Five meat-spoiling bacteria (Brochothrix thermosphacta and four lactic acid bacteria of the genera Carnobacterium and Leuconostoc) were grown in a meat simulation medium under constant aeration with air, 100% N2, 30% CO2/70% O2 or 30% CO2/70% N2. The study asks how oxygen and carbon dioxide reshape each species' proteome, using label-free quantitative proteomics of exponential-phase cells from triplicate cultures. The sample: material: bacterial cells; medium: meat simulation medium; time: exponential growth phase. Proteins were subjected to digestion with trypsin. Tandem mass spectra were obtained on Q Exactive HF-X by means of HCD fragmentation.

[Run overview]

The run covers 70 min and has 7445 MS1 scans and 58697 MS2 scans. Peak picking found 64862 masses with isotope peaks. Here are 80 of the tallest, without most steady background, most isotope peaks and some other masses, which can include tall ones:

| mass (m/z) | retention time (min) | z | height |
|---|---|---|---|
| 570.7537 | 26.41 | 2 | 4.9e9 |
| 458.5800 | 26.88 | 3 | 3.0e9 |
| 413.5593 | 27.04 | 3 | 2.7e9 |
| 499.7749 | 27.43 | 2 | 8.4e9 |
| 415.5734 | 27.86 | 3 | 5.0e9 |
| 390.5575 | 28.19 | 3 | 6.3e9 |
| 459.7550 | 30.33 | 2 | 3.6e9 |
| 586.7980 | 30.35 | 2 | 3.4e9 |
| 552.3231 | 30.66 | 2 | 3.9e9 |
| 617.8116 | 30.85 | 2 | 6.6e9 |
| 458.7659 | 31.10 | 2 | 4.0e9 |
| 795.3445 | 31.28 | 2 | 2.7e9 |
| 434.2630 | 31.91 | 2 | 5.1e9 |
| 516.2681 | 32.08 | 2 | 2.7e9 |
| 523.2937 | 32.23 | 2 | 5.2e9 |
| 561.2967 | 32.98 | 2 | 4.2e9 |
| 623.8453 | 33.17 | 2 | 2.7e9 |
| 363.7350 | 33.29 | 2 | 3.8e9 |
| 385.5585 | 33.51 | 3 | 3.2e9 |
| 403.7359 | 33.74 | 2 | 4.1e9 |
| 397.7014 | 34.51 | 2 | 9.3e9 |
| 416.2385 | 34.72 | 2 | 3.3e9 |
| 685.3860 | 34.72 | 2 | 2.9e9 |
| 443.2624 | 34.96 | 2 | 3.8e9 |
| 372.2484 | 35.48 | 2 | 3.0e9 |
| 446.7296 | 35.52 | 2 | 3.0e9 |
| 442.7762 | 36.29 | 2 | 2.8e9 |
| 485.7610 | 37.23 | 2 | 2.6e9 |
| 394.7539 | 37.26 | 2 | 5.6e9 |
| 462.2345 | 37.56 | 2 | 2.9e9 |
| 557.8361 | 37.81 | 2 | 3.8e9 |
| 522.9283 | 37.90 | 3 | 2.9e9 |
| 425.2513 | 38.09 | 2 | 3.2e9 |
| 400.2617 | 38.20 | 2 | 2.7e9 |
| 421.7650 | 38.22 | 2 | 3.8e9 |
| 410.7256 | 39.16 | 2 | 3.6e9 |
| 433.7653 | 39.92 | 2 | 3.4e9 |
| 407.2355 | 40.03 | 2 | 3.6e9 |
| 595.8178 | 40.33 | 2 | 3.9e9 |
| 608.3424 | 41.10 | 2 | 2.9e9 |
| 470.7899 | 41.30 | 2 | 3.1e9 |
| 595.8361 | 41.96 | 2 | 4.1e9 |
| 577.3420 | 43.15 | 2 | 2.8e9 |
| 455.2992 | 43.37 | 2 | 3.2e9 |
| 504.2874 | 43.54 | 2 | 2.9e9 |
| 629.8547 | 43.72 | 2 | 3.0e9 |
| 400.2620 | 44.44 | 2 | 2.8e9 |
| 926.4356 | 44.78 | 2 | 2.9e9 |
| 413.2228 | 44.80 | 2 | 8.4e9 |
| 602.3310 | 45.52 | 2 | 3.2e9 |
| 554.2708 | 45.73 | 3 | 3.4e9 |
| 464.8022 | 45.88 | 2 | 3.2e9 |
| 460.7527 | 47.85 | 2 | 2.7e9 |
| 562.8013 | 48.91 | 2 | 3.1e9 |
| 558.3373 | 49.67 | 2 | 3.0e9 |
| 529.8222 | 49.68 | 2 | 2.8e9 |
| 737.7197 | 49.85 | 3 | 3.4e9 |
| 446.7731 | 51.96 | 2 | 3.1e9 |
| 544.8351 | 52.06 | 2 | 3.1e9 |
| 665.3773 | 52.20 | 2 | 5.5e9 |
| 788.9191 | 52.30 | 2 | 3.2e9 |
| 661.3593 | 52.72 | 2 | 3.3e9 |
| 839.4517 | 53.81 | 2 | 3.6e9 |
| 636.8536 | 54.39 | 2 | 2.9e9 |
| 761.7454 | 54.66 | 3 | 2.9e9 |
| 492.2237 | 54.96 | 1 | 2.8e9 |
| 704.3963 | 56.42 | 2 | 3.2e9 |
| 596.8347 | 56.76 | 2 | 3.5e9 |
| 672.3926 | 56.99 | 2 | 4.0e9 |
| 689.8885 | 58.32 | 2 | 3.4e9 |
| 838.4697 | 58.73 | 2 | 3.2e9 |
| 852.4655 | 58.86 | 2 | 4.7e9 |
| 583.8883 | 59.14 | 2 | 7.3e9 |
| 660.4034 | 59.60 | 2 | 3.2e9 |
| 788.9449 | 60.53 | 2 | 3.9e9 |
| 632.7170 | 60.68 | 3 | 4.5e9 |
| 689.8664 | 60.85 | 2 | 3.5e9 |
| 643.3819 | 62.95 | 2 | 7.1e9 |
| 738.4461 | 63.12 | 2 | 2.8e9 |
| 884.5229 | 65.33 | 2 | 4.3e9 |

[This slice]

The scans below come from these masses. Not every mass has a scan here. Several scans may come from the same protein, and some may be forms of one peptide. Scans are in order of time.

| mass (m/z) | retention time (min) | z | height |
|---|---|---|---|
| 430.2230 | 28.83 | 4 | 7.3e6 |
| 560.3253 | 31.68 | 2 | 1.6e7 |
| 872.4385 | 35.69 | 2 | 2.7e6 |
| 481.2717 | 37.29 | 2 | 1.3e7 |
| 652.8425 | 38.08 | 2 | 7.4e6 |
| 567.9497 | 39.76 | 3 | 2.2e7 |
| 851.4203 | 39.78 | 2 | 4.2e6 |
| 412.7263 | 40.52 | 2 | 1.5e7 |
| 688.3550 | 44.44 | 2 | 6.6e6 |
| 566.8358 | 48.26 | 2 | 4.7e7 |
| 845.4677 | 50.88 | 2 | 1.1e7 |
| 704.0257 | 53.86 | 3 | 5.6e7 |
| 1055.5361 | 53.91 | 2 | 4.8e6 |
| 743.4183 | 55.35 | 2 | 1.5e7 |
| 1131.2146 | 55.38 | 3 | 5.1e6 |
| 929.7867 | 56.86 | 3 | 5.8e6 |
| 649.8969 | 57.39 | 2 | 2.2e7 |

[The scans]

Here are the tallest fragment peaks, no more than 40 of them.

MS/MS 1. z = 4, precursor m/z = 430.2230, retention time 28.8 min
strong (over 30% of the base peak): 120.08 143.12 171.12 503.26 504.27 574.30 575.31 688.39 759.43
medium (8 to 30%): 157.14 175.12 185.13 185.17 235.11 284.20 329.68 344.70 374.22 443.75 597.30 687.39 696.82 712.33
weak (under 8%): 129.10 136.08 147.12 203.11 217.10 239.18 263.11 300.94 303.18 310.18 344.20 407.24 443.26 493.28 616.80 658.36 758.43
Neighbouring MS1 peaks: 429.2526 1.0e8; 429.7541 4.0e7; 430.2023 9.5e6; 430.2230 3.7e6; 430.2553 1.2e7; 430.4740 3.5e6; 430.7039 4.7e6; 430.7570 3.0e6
ID: VILC[Carbamidomethyl]DSEKDPEKER, probability 90%
Protein: LacI family transcriptional regulator (CNY62_08270, A0A1D2K5J4)
Peak annotations: y1 = 175.12, a2 = 185.17, y5(2+) = 329.68, y10(2+) = 616.80, y5 = 658.36, y11(2+) = 696.82
Likely co-fragmented peptide: VALAEAQR/2 at m/z 429.25, with b2 = 171.12, b3 = 284.20, y2 = 303.18, y3 = 374.22, y4 = 503.26, y5 = 574.30, y6 = 687.39, y7 = 758.43

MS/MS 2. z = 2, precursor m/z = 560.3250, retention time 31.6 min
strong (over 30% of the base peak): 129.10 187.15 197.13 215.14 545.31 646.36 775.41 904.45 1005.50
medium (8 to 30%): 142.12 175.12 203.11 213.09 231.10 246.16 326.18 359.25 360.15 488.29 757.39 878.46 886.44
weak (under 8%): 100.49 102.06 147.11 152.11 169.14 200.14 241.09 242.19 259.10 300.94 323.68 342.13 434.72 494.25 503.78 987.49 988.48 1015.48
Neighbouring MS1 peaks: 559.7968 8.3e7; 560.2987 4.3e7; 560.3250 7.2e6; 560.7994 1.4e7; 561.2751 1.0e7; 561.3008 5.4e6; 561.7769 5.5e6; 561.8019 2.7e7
ID: LKSDSSELLK, probability 45% / LKSDSSEILK, probability 45%
Protein: LacI family transcriptional regulator (CNY62_08270, A0A1D2K5J4)
Peak annotations (first sequence): y1 = 147.11, b2 = 242.19, y9(2+) = 503.78, y8 = 878.46

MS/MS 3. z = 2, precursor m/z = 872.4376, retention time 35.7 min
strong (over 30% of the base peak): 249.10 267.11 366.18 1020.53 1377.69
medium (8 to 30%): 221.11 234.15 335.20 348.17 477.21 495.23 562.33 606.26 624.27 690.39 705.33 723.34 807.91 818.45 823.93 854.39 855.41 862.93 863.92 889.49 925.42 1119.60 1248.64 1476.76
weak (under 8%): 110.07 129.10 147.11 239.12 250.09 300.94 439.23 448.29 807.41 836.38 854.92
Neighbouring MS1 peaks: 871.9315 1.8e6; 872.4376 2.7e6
ID: EHVEEVMAQQNLTSK picked at isotope +1, probability 99%
Protein: Ribosomal RNA small subunit methyltransferase I (rsmI, A0A1D2LGR4)
Peak annotations: immonium H = 110.07, y1-H2O = 129.10, y1 = 147.11, y2 = 234.15, a2 = 239.12, b2-H2O = 249.10, b2 = 267.11, y3 = 335.20, b3-H2O = 348.17, b3 = 366.18, y4 = 448.29, b4-H2O = 477.21, b4 = 495.23, y5 = 562.33, b5-H2O = 606.26, b5 = 624.27, y6 = 690.39, b6-H2O = 705.33, b6 = 723.34, y14(2+) = 807.41, y14(2+) M+1 = 807.91, y7 = 818.45, b7-H2O = 836.38, b7 = 854.39, precursor-H2O(2+) = 862.93, y8 = 889.49, b8 = 925.42, y9 = 1020.53, y10 = 1119.60, y11 = 1248.64, y12 = 1377.69, y13 = 1476.76

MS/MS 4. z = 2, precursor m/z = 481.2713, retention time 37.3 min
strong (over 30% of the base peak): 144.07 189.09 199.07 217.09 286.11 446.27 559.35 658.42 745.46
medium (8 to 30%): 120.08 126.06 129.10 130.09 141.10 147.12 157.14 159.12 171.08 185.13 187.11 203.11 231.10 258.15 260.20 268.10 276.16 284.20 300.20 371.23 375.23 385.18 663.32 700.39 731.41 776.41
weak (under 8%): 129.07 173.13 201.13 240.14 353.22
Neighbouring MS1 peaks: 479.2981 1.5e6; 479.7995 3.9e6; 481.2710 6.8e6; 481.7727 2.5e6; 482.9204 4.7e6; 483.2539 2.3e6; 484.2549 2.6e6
ID: DTSVLAVEK, probability 99%
Protein: DUF1444 domain-containing protein (CNY62_10180, A0A1D2LFM5)
Peak annotations: y1-H2O = 129.10, y1-NH3 = 130.09, y1 = 147.12, internal-LA-CO = 157.14, internal-SV-CO = 159.12, internal-LA = 185.13, internal-SV = 187.11, a2 = 189.09, b2-H2O = 199.07, b2 = 217.09, y2-H2O = 258.15, y2 = 276.16, internal-VLA = 284.20, b3-H2O = 286.11, internal-SVL = 300.20, internal-SVLA = 371.23, y3 = 375.23, b4-H2O = 385.18, y4 = 446.27, y5 = 559.35, y6 = 658.42, y7 = 745.46

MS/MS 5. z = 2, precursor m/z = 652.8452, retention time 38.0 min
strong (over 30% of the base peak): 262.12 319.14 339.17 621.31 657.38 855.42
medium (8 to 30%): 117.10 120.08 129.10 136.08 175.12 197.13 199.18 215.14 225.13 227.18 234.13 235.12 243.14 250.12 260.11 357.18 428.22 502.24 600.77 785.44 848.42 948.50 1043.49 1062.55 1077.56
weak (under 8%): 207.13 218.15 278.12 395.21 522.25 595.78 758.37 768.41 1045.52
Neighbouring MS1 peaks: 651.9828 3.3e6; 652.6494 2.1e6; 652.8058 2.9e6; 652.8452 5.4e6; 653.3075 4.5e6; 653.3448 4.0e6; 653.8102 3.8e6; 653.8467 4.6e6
ID: ELNYQPNSLAR, probability 99%
Protein: LacI family transcriptional regulator (CNY62_08270, A0A1D2K5J4)
Peak annotations: immonium Y = 136.08, y1 = 175.12, a2 = 215.14, b2-H2O = 225.13, b2 = 243.14, b3-H2O = 339.17, b3 = 357.18, b4-H2O = 502.24, y6 = 657.38, y7-NH3 = 768.41, y7 = 785.44, y8 = 948.50, y9-NH3 = 1045.52, y9 = 1062.55

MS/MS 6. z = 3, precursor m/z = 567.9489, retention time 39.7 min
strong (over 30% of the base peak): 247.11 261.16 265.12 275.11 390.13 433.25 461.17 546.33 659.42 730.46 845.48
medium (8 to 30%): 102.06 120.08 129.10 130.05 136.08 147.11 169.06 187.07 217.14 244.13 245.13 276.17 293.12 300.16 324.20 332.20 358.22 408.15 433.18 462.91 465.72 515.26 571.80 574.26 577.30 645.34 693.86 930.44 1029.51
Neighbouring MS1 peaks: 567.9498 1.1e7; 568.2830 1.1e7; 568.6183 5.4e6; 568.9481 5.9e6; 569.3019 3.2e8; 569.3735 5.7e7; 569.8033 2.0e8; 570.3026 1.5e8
ID: EGEPFIVTDHTAETR, probability 99%
Protein: DUF1444 domain-containing protein (CNY62_10180, A0A1D2LFM5)
Peak annotations: a1 = 102.06, immonium F = 120.08, b2-H2O = 169.06, b2 = 187.07, y2 = 276.17, y12(3+) = 462.91, y8(2+) = 465.72, y9(2+) = 515.26, y10(2+) = 571.80, y5 = 577.30, y11(2+) = 645.34, y12(2+) = 693.86, y8 = 930.44, y9 = 1029.51

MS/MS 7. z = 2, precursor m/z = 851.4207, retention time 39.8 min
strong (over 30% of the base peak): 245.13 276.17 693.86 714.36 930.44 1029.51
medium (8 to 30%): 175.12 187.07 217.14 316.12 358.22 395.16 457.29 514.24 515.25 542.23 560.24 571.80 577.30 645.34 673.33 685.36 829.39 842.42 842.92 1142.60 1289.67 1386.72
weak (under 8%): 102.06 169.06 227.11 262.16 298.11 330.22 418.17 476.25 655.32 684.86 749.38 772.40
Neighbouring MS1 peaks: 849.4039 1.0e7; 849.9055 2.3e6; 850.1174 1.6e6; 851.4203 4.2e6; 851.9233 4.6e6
Same neutral mass as scan 6, in a different charge state and at about the same time. Shared peaks include scan 6's b2, y2, y5, y8, y9, y10(2+), y11(2+) and y12(2+).
ID: EGEPFIVTDHTAETR, probability 99%
Protein: DUF1444 domain-containing protein (CNY62_10180, A0A1D2LFM5)
Peak annotations: a1 = 102.06, b2-H2O = 169.06, y1 = 175.12, b2 = 187.07, internal-PF-CO = 217.14, internal-EP = 227.11, internal-PF = 245.13, y2 = 276.17, b3-H2O = 298.11, b3 = 316.12, internal-PFI = 358.22, b4-H2O = 395.16, internal-PFIV = 457.29, y4 = 476.25, b5-H2O = 542.23, b5 = 560.24, y10(2+) = 571.80, y5 = 577.30, y11(2+) = 645.34, b6-H2O = 655.32, b6 = 673.33, y12-H2O(2+) = 684.86, y12-H2O(2+) M+1 = 685.36, y12(2+) = 693.86, y6 = 714.36, y13-H2O(2+) = 749.38, b7 = 772.40, y7 = 829.39, precursor-H2O(2+) = 842.42, precursor-H2O(2+) M+1 = 842.92, y8 = 930.44, y9 = 1029.51, y10 = 1142.60, y11 = 1289.67, y12 = 1386.72

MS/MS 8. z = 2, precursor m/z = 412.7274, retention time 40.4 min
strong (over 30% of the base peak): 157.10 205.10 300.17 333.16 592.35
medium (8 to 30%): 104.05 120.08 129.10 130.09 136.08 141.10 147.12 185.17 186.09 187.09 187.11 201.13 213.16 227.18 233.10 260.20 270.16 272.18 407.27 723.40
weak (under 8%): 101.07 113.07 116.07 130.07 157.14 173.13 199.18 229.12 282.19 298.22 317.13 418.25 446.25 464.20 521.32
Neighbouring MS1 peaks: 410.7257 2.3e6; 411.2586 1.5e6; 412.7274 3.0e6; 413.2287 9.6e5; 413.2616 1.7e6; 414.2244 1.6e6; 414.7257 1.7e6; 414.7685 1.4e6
ID: TMANFIK, probability 99%
Protein: Pseudouridine synthase (yjbO, A0A2X0QQA0)
Peak annotations: immonium M = 104.05, immonium F = 120.08, y1-H2O = 129.10, y1-NH3 = 130.09, y1 = 147.12, a2 = 205.10, b2 = 233.10, y2 = 260.20, internal-MAN = 317.13, internal-ANF = 333.16, y3 = 407.27, internal-ANFI = 446.25, internal-MANF = 464.20, y4 = 521.32, y5 = 592.35, y6 = 723.40

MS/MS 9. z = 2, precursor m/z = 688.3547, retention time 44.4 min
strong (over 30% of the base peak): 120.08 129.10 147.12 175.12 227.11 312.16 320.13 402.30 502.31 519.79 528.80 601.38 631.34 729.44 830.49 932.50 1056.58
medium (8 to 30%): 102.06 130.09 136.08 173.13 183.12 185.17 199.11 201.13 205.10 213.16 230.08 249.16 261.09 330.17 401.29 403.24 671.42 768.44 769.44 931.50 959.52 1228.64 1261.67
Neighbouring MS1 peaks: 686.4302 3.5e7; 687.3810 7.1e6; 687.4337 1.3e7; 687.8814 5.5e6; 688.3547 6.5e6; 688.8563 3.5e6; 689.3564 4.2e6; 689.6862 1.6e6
ID: FGDPETQVVLDR, probability 99%
Protein: Phosphoribosylamine--glycine ligase (purD, A0A1D2LE71)
Peak annotations: immonium E = 102.06, immonium F = 120.08, y1 = 175.12, internal-VL-CO = 185.17, internal-PE-CO = 199.11, b2 = 205.10, internal-VL = 213.16, internal-PE = 227.11, b3 = 320.13, y3 = 403.24, y4 = 502.31, y9-H2O(2+) = 519.79, y9(2+) = 528.80, y5 = 601.38, y6 = 729.44, y7 = 830.49, y8 = 959.52, y9 = 1056.58, y11 = 1228.64

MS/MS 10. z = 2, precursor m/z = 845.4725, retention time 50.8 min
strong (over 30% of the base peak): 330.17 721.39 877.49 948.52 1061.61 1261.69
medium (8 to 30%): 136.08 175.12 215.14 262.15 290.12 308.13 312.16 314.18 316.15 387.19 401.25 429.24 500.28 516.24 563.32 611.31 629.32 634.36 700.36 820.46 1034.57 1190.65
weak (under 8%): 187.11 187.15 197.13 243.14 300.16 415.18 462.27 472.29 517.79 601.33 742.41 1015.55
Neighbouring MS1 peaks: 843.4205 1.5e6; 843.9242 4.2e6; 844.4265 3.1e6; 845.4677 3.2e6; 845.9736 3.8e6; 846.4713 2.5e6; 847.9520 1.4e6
ID: LTDVAELAGVSATTVSR, probability 90%
Protein: LacI family transcriptional regulator (CNY62_08270, A0A1D2K5J4)
Peak annotations: y1 = 175.12, internal-VS = 187.11, a2 = 187.15, b2-H2O = 197.13, b2 = 215.14, internal-EL = 243.14, y2 = 262.15, internal-VAE = 300.16, b3-H2O = 312.16, internal-AEL = 314.18, internal-TDV = 316.15, b3 = 330.17, internal-TDVA = 387.19, b4 = 429.24, y4 = 462.27, a5 = 472.29, b5 = 500.28, y5 = 563.32, a6 = 601.33, b6-H2O = 611.31, b6 = 629.32, y6 = 634.36, y7 = 721.39, b7 = 742.41, y8 = 820.46, y9 = 877.49, y10 = 948.52, y11 = 1061.61, y12 = 1190.65, y13 = 1261.69

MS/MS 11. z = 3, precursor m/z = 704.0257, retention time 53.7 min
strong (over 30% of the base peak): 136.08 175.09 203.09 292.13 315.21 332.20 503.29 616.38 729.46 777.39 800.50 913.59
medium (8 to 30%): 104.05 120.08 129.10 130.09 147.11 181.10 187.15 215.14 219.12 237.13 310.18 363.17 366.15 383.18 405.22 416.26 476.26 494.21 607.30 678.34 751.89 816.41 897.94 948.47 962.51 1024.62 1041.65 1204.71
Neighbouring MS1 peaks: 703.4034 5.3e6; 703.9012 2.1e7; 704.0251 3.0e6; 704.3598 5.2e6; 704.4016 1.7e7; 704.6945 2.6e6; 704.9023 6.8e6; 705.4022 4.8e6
ID: LTTYEFDRPAIFNTMYK, probability 90%
Protein: Bifunctional oligoribonuclease/PAP phosphatase NrnA (CNY62_08760, A0A1D2K8M1)
Peak annotations: immonium M = 104.05, immonium F = 120.08, y1-H2O = 129.10, y1-NH3 = 130.09, immonium Y = 136.08, y1 = 147.11, a2 = 187.15, b2 = 215.14, y2 = 310.18, internal-AIF = 332.20, internal-FNT = 363.17, internal-IFNT = 476.26, internal-FNTM = 494.21, y12(2+) = 751.89, y13(2+) = 816.41, y14(2+) = 897.94, y15(2+) = 948.47

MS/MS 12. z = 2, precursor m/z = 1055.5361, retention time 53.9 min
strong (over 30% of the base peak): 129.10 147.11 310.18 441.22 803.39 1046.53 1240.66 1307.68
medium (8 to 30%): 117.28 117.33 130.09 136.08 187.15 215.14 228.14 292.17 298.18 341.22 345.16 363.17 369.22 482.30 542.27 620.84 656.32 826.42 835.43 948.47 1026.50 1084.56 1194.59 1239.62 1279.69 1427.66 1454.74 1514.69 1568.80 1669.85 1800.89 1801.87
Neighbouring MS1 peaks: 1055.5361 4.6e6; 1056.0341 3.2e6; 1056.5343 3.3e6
The same neutral mass as scan 11, at another charge and at about the same time. Recurring here: that scan's b2, y1, y2 and y15(2+).
ID: LTTYEFDRPAIFNTMYK, probability 99%
Protein: Bifunctional oligoribonuclease/PAP phosphatase NrnA (CNY62_08760, A0A1D2K8M1)
Peak annotations: y1-H2O = 129.10, y1-NH3 = 130.09, immonium Y = 136.08, y1 = 147.11, a2 = 187.15, b2 = 215.14, y2-H2O = 292.17, b3-H2O = 298.18, y2 = 310.18, internal-FNT-H2O = 345.16, internal-FNT = 363.17, y3 = 441.22, y4 = 542.27, y10(2+) = 620.84, y5 = 656.32, y6 = 803.39, b14-H2O(2+) = 826.42, b14(2+) = 835.43, y15(2+) = 948.47, b8 = 1026.50, precursor-H2O(2+) = 1046.53, y9 = 1084.56, b10 = 1194.59, y10 = 1240.66, a11 = 1279.69, b11 = 1307.68, b12 = 1454.74, b13 = 1568.80, b14 = 1669.85, b15 = 1800.89

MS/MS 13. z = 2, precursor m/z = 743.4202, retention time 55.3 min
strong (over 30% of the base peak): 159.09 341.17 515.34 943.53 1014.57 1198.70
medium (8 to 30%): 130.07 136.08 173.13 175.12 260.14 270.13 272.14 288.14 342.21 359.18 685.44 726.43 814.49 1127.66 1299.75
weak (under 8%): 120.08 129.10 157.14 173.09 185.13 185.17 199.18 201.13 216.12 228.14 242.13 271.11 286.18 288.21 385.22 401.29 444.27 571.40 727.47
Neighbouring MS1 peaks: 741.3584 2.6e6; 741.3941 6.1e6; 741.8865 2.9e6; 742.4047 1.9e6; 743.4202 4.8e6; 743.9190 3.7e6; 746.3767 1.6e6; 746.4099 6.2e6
ID: WTALAEENGLLLR, probability 99%
Protein: Pseudouridine synthase (yjbO, A0A2X0QQA0)
Peak annotations: internal-AL-CO = 157.14, immonium W = 159.09, internal-TA = 173.09, y1 = 175.12, internal-AL = 185.13, a2 = 260.14, b2-H2O = 270.13, internal-TAL = 286.18, b2 = 288.14, y2 = 288.21, b3-H2O = 341.17, b3 = 359.18, y3 = 401.29, y5 = 571.40, y6 = 685.44, y7 = 814.49, y8 = 943.53, y9 = 1014.57, y10 = 1127.66, y11 = 1198.70, y12 = 1299.75

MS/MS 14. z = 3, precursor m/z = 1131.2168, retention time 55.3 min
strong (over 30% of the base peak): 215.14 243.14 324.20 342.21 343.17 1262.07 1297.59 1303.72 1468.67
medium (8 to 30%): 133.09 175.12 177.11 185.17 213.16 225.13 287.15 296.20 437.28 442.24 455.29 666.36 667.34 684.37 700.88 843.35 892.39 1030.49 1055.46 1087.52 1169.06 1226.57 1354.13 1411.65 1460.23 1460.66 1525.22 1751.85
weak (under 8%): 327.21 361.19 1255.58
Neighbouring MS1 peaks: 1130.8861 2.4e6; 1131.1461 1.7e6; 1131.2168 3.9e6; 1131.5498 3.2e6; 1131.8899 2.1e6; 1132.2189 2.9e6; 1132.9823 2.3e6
ID: EIVINDIAADYNGGGHPLASGATVYSWEEADR picked at isotope +1, probability 99%
Protein: Bifunctional oligoribonuclease/PAP phosphatase NrnA (CNY62_08760, A0A1D2K8M1)
Peak annotations: y1 = 175.12, internal-IV-CO = 185.17, internal-IV = 213.16, a2 = 215.14, b2-H2O = 225.13, b2 = 243.14, b3-H2O = 324.20, internal-VIN = 327.21, b3 = 342.21, internal-IND = 343.17, y3 = 361.19, b4-H2O = 437.28, internal-VIND = 442.24, b4 = 455.29, b6-H2O = 666.36, b6-NH3 = 667.34, b6 = 684.37, y7 = 892.39, y20(2+) = 1030.49, y8 = 1055.46, y21(2+) = 1087.52, y22(2+) = 1169.06, y23(2+) = 1226.57, y10 = 1255.58, y24(2+) = 1262.07, y25(2+) = 1297.59, y26(2+) = 1354.13, y27(2+) = 1411.65, y28(2+) = 1468.67, y29(2+) = 1525.22, y16 = 1751.85

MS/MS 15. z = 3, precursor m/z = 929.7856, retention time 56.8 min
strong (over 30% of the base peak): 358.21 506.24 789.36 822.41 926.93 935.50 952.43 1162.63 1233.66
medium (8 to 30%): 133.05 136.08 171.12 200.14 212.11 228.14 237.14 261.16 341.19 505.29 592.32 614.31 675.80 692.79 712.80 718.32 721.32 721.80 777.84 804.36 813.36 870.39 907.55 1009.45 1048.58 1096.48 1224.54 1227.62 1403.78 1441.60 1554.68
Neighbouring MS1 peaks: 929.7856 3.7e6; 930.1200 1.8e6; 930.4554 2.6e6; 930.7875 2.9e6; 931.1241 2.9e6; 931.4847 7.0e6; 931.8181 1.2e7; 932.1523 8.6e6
ID: HVGPDPDAYGSQC[Carbamidomethyl]GLANIITESFPNK, probability 99%
Protein: Bifunctional oligoribonuclease/PAP phosphatase NrnA (CNY62_08760, A0A1D2K8M1)
Peak annotations: immonium C(cam) = 133.05, immonium Y = 136.08, internal-GL = 171.12, internal-NI-CO = 200.14, internal-PN = 212.11, internal-NI = 228.14, b2 = 237.14, y2 = 261.16, y3-NH3 = 341.19, y3 = 358.21, b5 = 506.24, y5 = 592.32, b13(2+) = 692.79, b14-NH3(2+) = 712.80, b7 = 718.32, b15(2+) = 777.84, b8 = 789.36, b16-H2O(2+) = 804.36, b16(2+) = 813.36, y7 = 822.41, b17(2+) = 870.39, b18(2+) = 926.93, y8 = 935.50, b9 = 952.43, b10 = 1009.45, y9 = 1048.58, b11 = 1096.48, y10 = 1162.63, b12 = 1224.54, y11 = 1233.66, y13 = 1403.78, b14 = 1441.60, b15 = 1554.68

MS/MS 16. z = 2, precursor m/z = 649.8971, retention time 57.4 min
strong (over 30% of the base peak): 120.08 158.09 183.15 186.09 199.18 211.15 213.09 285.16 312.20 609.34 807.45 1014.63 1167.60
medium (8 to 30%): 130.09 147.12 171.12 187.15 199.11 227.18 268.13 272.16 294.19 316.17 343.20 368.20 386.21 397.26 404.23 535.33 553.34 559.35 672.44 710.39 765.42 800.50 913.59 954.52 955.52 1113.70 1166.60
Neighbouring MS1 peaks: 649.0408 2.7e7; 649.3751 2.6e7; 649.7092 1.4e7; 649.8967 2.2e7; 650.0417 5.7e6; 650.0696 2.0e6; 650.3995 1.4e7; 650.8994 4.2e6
ID: NAVTIQLAELVK, probability 99%
Protein: DUF1444 domain-containing protein (CNY62_10180, A0A1D2LFM5)
Peak annotations: y1-NH3 = 130.09, y1 = 147.12, a2 = 158.09, b2 = 186.09, b3-NH3 = 268.13, internal-AVT = 272.16, b3 = 285.16, internal-TIQ = 343.20, b4-H2O = 368.20, b4 = 386.21, y5 = 559.35, b6-H2O = 609.34, y6 = 672.44, y7 = 800.50, y9 = 1014.63, y10 = 1113.70

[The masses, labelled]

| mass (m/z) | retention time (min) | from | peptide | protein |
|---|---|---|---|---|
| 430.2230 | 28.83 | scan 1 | VILC[Carbamidomethyl]DSEKDPEKER | LacI family transcriptional regulator (A0A1D2K5J4) |
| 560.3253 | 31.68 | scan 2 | LKSDSSELLK (I or L uncertain) | LacI family transcriptional regulator (A0A1D2K5J4) |
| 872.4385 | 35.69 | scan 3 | EHVEEVMAQQNLTSK picked at isotope +1 | rsmI |
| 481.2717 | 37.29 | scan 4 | DTSVLAVEK | DUF1444 domain-containing protein (A0A1D2LFM5) |
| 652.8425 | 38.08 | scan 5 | ELNYQPNSLAR | LacI family transcriptional regulator (A0A1D2K5J4) |
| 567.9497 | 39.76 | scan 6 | EGEPFIVTDHTAETR | DUF1444 domain-containing protein (A0A1D2LFM5) |
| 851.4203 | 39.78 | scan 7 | EGEPFIVTDHTAETR | DUF1444 domain-containing protein (A0A1D2LFM5) |
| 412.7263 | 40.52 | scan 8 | TMANFIK | yjbO |
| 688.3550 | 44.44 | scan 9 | FGDPETQVVLDR | purD |
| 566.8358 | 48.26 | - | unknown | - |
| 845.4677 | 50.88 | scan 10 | LTDVAELAGVSATTVSR | LacI family transcriptional regulator (A0A1D2K5J4) |
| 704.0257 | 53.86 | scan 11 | LTTYEFDRPAIFNTMYK | Bifunctional oligoribonuclease/PAP phosphatase NrnA (A0A1D2K8M1) |
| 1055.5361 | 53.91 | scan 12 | LTTYEFDRPAIFNTMYK | Bifunctional oligoribonuclease/PAP phosphatase NrnA (A0A1D2K8M1) |
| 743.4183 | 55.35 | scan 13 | WTALAEENGLLLR | yjbO |
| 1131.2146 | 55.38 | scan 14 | EIVINDIAADYNGGGHPLASGATVYSWEEADR picked at isotope +1 | Bifunctional oligoribonuclease/PAP phosphatase NrnA (A0A1D2K8M1) |
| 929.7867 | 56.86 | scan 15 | HVGPDPDAYGSQC[Carbamidomethyl]GLANIITESFPNK | Bifunctional oligoribonuclease/PAP phosphatase NrnA (A0A1D2K8M1) |
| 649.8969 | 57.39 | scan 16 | NAVTIQLAELVK | DUF1444 domain-containing protein (A0A1D2LFM5) |

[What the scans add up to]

- Scans 1, 2, 5 and 10: 4 peptides of LacI family transcriptional regulator (CNY62_08270, A0A1D2K5J4). These scans cover residues 5-21, 43-53, 93-106 and 212-221 of its 326 residues.
- Scans 4, 6, 7 and 16: 3 peptides of DUF1444 domain-containing protein (CNY62_10180, A0A1D2LFM5). These scans cover residues 41-52, 104-118 and 136-144 of its 266 residues.
- Scans 8 and 13: 2 peptides of Pseudouridine synthase (yjbO, A0A2X0QQA0). These scans cover residues 5-17 and 109-115 of its 293 residues.
- Scans 11, 12, 14 and 15: 3 peptides of Bifunctional oligoribonuclease/PAP phosphatase NrnA (CNY62_08760, A0A1D2K8M1). These scans cover residues 20-45, 175-191 and 268-299 of its 309 residues.